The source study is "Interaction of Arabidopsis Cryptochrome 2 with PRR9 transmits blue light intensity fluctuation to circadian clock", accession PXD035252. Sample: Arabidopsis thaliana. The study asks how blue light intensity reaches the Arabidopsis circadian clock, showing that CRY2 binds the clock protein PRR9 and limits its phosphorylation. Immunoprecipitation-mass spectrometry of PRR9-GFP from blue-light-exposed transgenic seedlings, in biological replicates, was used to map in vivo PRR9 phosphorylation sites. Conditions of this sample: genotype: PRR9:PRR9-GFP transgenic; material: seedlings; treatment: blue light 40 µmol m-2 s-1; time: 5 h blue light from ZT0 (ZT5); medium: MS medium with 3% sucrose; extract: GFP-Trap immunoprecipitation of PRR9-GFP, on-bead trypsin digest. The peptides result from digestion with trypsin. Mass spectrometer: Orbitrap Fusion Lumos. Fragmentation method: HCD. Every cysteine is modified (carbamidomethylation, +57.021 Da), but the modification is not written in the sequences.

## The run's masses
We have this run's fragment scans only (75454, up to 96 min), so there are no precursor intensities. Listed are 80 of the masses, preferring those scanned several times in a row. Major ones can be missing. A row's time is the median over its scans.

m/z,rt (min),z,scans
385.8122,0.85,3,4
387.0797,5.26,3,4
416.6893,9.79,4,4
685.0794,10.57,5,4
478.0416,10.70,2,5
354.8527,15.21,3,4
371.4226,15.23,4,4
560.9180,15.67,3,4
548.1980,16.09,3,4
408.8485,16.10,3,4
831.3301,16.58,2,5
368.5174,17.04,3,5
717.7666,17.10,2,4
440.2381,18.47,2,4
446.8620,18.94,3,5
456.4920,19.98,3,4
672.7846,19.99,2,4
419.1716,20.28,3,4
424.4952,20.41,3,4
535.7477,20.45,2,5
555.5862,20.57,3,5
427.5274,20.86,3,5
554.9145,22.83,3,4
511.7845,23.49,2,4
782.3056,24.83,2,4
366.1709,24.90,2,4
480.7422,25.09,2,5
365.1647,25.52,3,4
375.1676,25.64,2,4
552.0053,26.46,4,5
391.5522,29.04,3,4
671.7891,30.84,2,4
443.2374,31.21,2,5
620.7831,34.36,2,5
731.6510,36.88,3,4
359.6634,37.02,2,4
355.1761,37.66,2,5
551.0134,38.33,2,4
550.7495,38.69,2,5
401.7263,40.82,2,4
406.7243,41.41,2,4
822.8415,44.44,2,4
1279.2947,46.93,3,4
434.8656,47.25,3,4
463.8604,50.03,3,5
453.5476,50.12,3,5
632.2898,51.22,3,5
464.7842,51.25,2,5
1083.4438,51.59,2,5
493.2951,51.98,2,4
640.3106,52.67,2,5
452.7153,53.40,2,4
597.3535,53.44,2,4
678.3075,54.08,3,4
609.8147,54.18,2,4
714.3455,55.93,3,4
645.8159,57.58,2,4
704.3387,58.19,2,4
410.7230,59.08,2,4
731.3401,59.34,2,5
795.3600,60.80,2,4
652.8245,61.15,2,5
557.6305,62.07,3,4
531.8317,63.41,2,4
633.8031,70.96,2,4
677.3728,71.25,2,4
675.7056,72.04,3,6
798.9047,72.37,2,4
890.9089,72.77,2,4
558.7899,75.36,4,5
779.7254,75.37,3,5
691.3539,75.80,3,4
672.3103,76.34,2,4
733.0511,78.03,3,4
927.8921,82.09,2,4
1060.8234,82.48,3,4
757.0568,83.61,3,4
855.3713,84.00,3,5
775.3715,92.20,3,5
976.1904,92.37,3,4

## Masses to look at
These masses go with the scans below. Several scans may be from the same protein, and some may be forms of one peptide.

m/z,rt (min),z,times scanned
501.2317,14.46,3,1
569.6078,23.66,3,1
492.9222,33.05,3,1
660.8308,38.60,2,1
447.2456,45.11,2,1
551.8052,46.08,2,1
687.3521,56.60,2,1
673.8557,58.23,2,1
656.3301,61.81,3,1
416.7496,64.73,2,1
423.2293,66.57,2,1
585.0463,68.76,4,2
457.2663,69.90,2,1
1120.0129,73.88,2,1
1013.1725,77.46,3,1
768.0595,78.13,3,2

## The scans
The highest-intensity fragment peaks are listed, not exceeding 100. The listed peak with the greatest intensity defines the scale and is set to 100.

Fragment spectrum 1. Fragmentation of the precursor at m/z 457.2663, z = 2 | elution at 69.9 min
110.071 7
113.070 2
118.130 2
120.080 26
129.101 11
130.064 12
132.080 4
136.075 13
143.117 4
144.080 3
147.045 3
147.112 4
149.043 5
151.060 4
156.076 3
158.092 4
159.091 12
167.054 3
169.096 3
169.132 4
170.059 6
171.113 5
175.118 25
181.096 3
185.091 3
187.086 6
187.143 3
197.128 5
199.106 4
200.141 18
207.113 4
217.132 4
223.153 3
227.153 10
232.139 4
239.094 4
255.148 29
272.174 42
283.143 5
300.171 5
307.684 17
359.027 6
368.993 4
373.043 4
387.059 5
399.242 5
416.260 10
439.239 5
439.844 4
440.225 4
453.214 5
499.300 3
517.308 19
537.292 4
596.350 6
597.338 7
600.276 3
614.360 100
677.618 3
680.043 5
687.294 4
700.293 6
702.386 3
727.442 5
Candidates:
#1 WLPTLQR (prob. 99%)
Peak annotations: 158.092 = y1-NH3+, 159.091 = W immonium, 171.113 = int PT-CO, 175.118 = y1+, 181.096 = int PT-H2O, 199.106 = int PT, 272.174 = a2+, 300.171 = b2+, 307.684 = y5++, 416.260 = y3+, 499.300 = y4-H2O+, 517.308 = y4+, 596.350 = y5-H2O+, 597.338 = y5-NH3+, 614.360 = y5+, 727.442 = y6+

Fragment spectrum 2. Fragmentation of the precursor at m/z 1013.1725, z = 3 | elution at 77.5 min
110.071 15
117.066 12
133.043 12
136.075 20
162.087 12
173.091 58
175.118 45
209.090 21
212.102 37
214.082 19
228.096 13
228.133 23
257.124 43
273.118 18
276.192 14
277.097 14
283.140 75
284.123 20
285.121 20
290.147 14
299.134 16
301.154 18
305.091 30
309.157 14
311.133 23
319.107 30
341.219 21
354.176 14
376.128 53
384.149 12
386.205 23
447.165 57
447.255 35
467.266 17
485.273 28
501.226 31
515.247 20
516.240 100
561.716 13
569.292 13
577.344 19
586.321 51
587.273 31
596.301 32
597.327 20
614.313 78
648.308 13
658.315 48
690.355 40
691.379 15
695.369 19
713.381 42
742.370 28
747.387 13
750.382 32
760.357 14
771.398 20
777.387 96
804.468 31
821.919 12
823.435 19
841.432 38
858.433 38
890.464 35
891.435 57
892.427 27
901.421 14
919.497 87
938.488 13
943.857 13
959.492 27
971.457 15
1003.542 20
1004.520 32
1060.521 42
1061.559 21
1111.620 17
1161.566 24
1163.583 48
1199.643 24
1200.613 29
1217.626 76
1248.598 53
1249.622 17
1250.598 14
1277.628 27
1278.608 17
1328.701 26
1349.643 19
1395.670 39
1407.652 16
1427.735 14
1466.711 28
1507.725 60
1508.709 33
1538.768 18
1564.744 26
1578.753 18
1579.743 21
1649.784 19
Candidates:
#1 ALLAAHNIDPSNPNAAAFSTTTSIAAPEDR selected as M+1 (prob. 98%)
Peak annotations: 110.071 = H immonium, 175.118 = y1+, 257.124 = int NAA, 273.118 = y2-NH3+, 283.140 = int PNA, 290.147 = y2+, 299.134 = int PSN, 354.176 = int PNAA, 386.205 = y7++, 516.240 = y4+, 577.344 = b6+, 587.273 = y5+, 658.315 = y6+, 691.379 = b7+, 750.382 = b15++, 771.398 = y7+, 777.387 = b16-NH3++, 804.468 = b8+, 858.433 = y8+, 919.497 = b9+, 938.488 = b19++, 959.492 = y9+, 1060.521 = y10+, 1161.566 = y11+, 1200.613 = b12-NH3+, 1217.626 = b12+, 1248.598 = y12+, 1395.670 = y13+, 1466.711 = y14+

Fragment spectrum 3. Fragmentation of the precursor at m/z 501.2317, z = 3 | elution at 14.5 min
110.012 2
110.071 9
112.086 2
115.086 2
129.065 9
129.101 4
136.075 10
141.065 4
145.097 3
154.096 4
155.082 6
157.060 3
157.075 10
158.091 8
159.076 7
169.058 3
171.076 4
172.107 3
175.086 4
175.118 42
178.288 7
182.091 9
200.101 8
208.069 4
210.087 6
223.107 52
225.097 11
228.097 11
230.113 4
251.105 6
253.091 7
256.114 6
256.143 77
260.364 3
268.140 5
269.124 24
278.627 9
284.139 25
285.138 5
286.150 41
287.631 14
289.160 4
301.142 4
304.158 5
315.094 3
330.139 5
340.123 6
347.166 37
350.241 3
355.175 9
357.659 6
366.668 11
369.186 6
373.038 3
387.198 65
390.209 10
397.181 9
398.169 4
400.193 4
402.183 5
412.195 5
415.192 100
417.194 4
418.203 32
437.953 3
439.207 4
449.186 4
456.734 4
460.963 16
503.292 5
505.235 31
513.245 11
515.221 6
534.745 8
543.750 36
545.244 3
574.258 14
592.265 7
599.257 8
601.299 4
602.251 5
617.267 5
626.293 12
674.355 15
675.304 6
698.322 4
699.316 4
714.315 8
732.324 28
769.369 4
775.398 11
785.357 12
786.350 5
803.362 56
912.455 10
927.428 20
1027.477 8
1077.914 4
Candidates:
#1 SYSHDHTGNLTNR (prob. 99%)
Peak annotations: 110.071 = H immonium, 112.086 = R-NH3 immonium, 136.075 = Y immonium, 158.091 = y1-NH3+, 175.118 = y1+, 223.107 = a2+, 251.105 = b2+, 289.160 = y2+, 340.123 = int SHD, 390.209 = y3+, 456.734 = y8++, 503.292 = y4+, 505.235 = y9-H2O++, 574.258 = y10-NH3++, 626.293 = y11++, 674.355 = y6+, 699.316 = y12-NH3++, 775.398 = y7+, 912.455 = y8+, 1027.477 = y9+

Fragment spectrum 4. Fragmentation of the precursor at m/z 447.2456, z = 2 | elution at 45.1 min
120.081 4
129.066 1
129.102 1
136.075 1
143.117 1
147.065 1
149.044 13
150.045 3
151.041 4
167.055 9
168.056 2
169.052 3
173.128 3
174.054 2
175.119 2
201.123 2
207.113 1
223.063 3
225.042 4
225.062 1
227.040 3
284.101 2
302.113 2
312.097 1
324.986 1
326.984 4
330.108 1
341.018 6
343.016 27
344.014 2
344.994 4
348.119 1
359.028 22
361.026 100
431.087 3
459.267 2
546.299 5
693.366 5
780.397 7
Candidates:
#1 ISFSGQVR (prob. 90%)
Peak annotations: 120.081 = F immonium, 173.128 = a2+, 175.119 = y1+, 201.123 = b2+, 459.267 = y4+, 546.299 = y5+, 693.366 = y6+, 780.397 = y7+

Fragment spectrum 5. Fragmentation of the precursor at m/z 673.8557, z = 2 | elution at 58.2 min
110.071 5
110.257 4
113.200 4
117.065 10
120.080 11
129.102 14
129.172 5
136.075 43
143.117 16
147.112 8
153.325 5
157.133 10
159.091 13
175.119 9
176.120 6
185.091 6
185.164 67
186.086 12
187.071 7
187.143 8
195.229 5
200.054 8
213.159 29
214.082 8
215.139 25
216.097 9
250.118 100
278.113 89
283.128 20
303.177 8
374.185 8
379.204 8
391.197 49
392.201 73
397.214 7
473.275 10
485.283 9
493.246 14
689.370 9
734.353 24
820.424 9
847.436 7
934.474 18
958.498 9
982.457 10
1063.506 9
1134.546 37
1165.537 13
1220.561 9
Candidates:
#1 VIAESLSEEEIK (prob. 99%)
Peak annotations: 129.102 = y1-H2O+, 147.112 = y1+, 185.164 = a2+, 213.159 = b2+, 734.353 = y6+, 847.436 = y7+, 934.474 = y8+, 1063.506 = y9+, 1134.546 = y10+

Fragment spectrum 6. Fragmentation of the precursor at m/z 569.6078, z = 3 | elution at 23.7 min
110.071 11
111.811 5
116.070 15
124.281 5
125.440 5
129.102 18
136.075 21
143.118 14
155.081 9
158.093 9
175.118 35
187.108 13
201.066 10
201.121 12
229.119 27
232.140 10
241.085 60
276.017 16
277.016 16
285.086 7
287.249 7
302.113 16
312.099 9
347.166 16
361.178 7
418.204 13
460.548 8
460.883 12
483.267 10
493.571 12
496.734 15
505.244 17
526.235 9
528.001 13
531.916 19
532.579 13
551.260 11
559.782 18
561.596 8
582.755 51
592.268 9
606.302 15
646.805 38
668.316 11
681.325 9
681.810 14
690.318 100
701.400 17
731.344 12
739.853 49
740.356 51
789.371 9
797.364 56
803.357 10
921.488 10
Candidates:
#1 LDVSKGDRDDCTVAR (prob. 99%)
Peak annotations: 158.093 = y1-NH3+, 175.118 = y1+, 187.108 = int VS, 201.121 = a2+, 229.119 = b2+, 460.548 = y12+++, 460.883 = y12+++ M+1, 493.571 = y13+++, 496.734 = y8++, 531.916 = y14+++, 551.260 = b10++, 582.755 = y10++, 606.302 = y5+, 646.805 = y11++, 681.325 = y12-H2O++, 681.810 = b12++, 690.318 = y12++, 731.344 = b13++, 739.853 = y13++, 740.356 = y13++ M+1, 797.364 = y14++

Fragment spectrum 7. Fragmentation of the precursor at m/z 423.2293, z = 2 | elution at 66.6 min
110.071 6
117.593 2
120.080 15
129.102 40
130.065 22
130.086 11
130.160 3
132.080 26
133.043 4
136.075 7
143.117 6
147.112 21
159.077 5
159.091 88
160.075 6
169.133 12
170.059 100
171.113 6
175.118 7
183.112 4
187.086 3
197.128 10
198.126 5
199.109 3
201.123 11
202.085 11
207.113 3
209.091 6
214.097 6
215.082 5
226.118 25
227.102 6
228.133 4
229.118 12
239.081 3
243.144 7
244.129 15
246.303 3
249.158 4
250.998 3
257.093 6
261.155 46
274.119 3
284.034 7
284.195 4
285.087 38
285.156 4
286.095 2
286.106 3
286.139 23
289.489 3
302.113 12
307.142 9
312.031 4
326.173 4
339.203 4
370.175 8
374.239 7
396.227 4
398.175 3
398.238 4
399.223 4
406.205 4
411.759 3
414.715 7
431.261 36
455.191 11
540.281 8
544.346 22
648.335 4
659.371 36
Candidates:
#1 WDIGLNK (prob. 99%)
Peak annotations: 129.102 = y1-H2O+, 130.086 = y1-NH3+, 147.112 = y1+, 159.091 = W immonium, 243.144 = y2-H2O+, 244.129 = y2-NH3+, 261.155 = y2+, 274.119 = a2+, 284.195 = int IGL, 285.156 = int GLN, 286.139 = int DIG, 302.113 = b2+, 374.239 = y3+, 398.238 = int IGLN, 399.223 = int DIGL, 414.715 = p-NH3++, 431.261 = y4+, 544.346 = y5+, 659.371 = y6+

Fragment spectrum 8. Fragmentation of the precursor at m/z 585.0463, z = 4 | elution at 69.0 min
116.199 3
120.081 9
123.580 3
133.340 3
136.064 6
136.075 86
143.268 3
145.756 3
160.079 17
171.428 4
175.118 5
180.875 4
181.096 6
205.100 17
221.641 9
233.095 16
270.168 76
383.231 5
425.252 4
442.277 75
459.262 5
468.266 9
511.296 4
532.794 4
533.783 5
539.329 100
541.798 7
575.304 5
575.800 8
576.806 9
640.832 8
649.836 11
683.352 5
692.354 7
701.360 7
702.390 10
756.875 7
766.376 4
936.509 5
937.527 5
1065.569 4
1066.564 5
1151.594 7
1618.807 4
Candidates: none found

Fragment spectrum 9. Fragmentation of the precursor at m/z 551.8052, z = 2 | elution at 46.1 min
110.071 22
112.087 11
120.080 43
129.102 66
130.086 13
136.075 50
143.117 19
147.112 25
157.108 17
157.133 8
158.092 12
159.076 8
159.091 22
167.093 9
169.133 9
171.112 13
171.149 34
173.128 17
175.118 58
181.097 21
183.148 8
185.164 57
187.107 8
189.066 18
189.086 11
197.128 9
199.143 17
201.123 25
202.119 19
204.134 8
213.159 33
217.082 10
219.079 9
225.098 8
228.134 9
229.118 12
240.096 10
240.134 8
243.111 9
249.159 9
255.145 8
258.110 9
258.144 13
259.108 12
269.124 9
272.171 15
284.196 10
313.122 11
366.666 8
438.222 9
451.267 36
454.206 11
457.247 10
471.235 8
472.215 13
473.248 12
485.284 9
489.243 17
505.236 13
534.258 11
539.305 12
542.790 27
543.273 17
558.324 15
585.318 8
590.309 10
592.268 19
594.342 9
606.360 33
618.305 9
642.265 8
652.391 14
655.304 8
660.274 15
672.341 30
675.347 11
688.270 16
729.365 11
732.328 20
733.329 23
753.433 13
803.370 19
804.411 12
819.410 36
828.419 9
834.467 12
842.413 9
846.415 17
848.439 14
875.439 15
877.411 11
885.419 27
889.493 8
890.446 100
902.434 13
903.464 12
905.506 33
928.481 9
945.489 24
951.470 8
Candidates:
#1 VIAFSQQGPR (prob. 99%)
Peak annotations: 112.087 = R-NH3 immonium, 120.080 = F immonium, 157.108 = y1-H2O+, 158.092 = y1-NH3+, 175.118 = y1+, 185.164 = a2+, 213.159 = b2+, 255.145 = y2-NH3+, 272.171 = y2+, 284.196 = b3+, 457.247 = y4+, 672.341 = y6+, 819.410 = y7+, 890.446 = y8+, 928.481 = b9+

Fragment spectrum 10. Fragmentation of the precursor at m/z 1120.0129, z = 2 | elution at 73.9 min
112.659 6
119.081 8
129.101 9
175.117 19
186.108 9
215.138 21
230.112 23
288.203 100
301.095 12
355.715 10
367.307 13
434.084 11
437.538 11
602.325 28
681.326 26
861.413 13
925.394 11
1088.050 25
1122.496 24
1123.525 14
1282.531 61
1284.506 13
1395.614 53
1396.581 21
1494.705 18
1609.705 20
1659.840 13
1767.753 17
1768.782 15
Candidates:
#1 EITQSADVICCTCVGAADLR (prob. 99%)
Peak annotations: 175.117 = y1+, 215.138 = a2+, 230.112 = int TQ, 288.203 = y2+, 602.325 = y6+, 861.413 = y8+, 1122.496 = y10+, 1282.531 = y11+, 1395.614 = y12+, 1609.705 = y14+, 1767.753 = y16+

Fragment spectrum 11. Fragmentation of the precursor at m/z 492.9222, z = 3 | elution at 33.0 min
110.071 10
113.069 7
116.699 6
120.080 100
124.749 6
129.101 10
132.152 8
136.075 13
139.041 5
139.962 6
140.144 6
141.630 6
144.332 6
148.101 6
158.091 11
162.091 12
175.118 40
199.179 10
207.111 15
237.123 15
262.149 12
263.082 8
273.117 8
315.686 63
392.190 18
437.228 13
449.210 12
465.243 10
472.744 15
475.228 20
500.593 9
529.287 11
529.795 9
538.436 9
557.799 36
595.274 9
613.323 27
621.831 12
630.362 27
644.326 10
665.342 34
Candidates:
#1 FSQGLAQDPTTRR (prob. 99%)
Peak annotations: 120.080 = F immonium, 158.091 = y1-NH3+, 175.118 = y1+, 207.111 = a2+, 273.117 = int SQG, 315.686 = y5++, 437.228 = y7++, 472.744 = y8++, 529.287 = y9++, 557.799 = y10++, 613.323 = y11-NH3++, 621.831 = y11++, 630.362 = y5+, 665.342 = y12++

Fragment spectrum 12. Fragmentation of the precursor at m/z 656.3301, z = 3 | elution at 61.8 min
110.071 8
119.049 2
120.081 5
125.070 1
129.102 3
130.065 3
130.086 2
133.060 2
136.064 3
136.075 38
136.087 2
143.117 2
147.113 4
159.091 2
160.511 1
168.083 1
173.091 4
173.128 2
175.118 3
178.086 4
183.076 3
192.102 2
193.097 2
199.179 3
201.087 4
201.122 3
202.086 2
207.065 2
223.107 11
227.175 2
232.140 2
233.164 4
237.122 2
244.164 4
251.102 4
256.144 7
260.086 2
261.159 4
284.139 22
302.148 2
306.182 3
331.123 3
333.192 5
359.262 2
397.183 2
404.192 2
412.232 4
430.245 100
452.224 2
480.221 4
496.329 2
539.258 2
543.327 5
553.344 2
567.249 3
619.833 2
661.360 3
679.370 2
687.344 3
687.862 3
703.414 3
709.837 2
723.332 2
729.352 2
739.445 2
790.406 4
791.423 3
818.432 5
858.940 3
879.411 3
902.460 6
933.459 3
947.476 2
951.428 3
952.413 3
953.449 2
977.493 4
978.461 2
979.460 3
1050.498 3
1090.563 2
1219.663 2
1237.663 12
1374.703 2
Candidates:
#1 YSGDAVHPSWQSVGHVIK (prob. 99%)
Peak annotations: 110.071 = H immonium, 129.102 = y1-H2O+, 130.086 = y1-NH3+, 136.075 = Y immonium, 147.113 = y1+, 159.091 = W immonium, 223.107 = a2+, 251.102 = b2+, 260.086 = int SGD, 331.123 = int SGDA, 359.262 = y3+, 496.329 = y4+, 553.344 = y5+, 687.862 = y12++, 739.445 = y7+, 858.940 = y16++, 902.460 = y17++, 1219.663 = y11-H2O+, 1237.663 = y11+

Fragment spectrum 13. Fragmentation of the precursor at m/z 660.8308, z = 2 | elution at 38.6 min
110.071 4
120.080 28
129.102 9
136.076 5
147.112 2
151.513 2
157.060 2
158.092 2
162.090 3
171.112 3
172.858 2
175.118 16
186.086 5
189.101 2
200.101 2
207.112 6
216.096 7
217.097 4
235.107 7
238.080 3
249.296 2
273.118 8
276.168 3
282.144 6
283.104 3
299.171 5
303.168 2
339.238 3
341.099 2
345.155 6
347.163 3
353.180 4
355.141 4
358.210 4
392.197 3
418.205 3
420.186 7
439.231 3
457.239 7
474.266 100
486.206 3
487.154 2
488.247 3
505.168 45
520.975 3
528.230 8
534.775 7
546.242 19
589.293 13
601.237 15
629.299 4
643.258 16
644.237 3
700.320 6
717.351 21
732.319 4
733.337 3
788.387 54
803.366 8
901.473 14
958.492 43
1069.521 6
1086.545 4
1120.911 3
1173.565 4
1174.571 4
Candidates:
#1 FSQGLAQDPTTR (prob. 99%)
Peak annotations: 120.080 = F immonium, 158.092 = y1-NH3+, 171.112 = int GL, 175.118 = y1+, 186.086 = int QG, 200.101 = int AQ, 207.112 = a2+, 216.096 = int SQ, 217.097 = b2-H2O+, 235.107 = b2+, 273.118 = int SQG, 276.168 = y2+, 299.171 = int QGL, 345.155 = b3-H2O+, 420.186 = b4+, 457.239 = y4-NH3+, 474.266 = y4+, 534.775 = y10-H2O++, 589.293 = y5+, 700.320 = y6-NH3+, 717.351 = y6+, 788.387 = y7+, 901.473 = y8+, 958.492 = y9+, 1069.521 = y10-NH3+, 1086.545 = y10+

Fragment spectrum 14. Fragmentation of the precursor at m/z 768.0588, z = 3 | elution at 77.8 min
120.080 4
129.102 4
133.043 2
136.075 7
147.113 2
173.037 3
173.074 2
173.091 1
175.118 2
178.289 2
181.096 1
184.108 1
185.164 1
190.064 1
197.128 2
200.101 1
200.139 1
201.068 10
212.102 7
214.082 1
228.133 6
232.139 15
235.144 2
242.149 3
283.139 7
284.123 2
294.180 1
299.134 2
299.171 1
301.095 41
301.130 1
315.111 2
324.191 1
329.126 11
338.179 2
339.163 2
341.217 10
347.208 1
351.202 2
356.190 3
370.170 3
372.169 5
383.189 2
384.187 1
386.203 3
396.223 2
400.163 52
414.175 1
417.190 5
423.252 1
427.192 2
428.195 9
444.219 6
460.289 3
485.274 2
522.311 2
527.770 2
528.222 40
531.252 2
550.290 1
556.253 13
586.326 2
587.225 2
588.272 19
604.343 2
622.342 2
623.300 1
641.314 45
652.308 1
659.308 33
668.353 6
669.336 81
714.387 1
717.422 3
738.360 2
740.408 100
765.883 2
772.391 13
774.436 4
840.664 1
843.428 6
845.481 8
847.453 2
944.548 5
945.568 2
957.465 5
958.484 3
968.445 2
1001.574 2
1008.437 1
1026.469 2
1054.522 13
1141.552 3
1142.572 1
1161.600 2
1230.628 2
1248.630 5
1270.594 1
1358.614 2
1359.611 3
Candidates:
#1 KFALSGIGAVGCSPNALAGSPDGR (prob. 99%)
Peak annotations: 120.080 = F immonium, 133.043 = C(cam) immonium, 175.118 = y1+, 228.133 = int GIG, 232.139 = y2+, 242.149 = int IGA, 283.139 = int PNA, 299.134 = int SPN, 299.171 = int NAL, 341.217 = int IGAV, 347.208 = b3+, 370.170 = int SPNA, 396.223 = int PNAL, 423.252 = b9++, 427.192 = y4-NH3+, 444.219 = y4+, 460.289 = b4+, 527.770 = y11++, 531.252 = y5+, 586.326 = b6-H2O+, 588.272 = y6+, 604.343 = b6+, 659.308 = y7+, 717.422 = b7+, 765.883 = b16++, 772.391 = y8+, 774.436 = b8+, 843.428 = y9+, 845.481 = b9+, 944.548 = b10+, 957.465 = y10+, 1001.574 = b11+, 1054.522 = y11+, 1141.552 = y12+, 1161.600 = b12+, 1230.628 = b13-H2O+, 1248.630 = b13+, 1358.614 = y14+, 1359.611 = y14+ M+1

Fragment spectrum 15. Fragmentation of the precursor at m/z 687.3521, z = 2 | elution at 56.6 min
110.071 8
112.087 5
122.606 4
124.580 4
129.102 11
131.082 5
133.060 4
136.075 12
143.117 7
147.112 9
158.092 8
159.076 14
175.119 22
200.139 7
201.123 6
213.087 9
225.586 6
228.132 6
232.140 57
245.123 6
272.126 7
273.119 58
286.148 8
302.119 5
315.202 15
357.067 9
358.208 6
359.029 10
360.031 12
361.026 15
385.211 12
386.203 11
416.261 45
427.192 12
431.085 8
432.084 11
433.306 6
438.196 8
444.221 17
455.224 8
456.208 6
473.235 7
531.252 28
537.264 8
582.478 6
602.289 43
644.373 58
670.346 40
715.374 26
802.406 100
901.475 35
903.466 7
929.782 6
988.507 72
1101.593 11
Candidates:
#1 TGNLSVSLASPDGR (prob. 99%)
Peak annotations: 112.087 = R-NH3 immonium, 131.082 = a2+, 158.092 = y1-NH3+, 159.076 = b2+, 175.119 = y1+, 200.139 = int NL-CO, 201.123 = int LS, 213.087 = int PD, 228.132 = int NL, 232.140 = y2+, 245.123 = a3+, 273.119 = b3+, 358.208 = a4+, 386.203 = b4+, 427.192 = y4-NH3+, 444.221 = y4+, 455.224 = b5-H2O+, 456.208 = b5-NH3+, 473.235 = b5+, 531.252 = y5+, 602.289 = y6+, 715.374 = y7+, 802.406 = y8+, 901.475 = y9+, 988.507 = y10+, 1101.593 = y11+

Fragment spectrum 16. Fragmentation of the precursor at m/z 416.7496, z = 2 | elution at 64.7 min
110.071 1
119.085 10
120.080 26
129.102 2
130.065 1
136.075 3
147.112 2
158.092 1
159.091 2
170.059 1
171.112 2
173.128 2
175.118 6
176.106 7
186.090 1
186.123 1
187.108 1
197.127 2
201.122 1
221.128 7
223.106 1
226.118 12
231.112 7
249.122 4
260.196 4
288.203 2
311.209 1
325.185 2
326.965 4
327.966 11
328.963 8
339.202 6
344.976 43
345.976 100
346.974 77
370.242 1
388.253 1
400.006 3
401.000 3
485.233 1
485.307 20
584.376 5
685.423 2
Candidates:
#1 FTVPQIK (prob. 99%)
Peak annotations: 120.080 = F immonium, 129.102 = y1-H2O+, 147.112 = y1+, 221.128 = a2+, 231.112 = b2-H2O+, 249.122 = b2+, 260.196 = y2+, 370.242 = y3-H2O+, 388.253 = y3+, 485.307 = y4+, 584.376 = y5+, 685.423 = y6+

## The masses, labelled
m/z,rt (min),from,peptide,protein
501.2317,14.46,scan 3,SYSHDHTGNLTNR,CDKC-2 (or a close relative)
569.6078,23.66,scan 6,LDVSKGDRDDCTVAR,CCD4
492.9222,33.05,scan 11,FSQGLAQDPTTRR,psaB
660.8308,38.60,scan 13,FSQGLAQDPTTR,psaB
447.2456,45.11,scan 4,ISFSGQVR,At1g29670
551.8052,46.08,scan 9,VIAFSQQGPR,AHL9
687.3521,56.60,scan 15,TGNLSVSLASPDGR,AHL9
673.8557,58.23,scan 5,VIAESLSEEEIK,CPK21 (or a close relative)
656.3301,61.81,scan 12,YSGDAVHPSWQSVGHVIK,UPF1
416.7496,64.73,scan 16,FTVPQIK,CDKC-2 (or a close relative)
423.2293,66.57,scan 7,WDIGLNK,UPF1
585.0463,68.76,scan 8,no label,-
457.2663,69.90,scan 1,WLPTLQR,At1g67900
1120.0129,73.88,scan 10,EITQSADVICCTCVGAADLR,UPF1
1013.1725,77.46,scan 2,ALLAAHNIDPSNPNAAAFSTTTSIAAPEDR selected as M+1,At1g67900
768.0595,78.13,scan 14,KFALSGIGAVGCSPNALAGSPDGR,At1g29670

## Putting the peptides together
- Scans 1 and 2: 2 peptides of BTB/POZ domain-containing protein At1g67900 (At1g67900, Q9C9V6). These scans cover residues 243-249 and 530-559 of its 631 residues.
- Scans 3 and 16: 2 peptides of Cyclin-dependent kinase C-2 (CDKC-2, Q8W4P1). These scans cover residues 136-142 and 188-200 of its 513 residues. Each could also come from a close relative.
- Scans 4 and 14: 2 peptides of GDSL esterase/lipase At1g29670 (At1g29670, Q9C7N4). These scans cover residues 127-134 and 214-237 of its 363 residues.
- Scans 7, 10 and 12: 3 peptides of Regulator of nonsense transcripts 1 homolog (UPF1, Q9FJR0). These scans cover residues 352-358, 385-402 and 625-644 of its 1254 residues.
- Scans 9 and 15: 2 peptides of AT-hook motif nuclear-localized protein 9 (AHL9, O80834). These scans cover residues 179-188 and 241-254 of its 348 residues.
- Scans 11 and 13: 2 peptides of Photosystem I P700 chlorophyll a apoprotein A2 (psaB, P56767). These scans cover residues 8-20 of its 734 residues.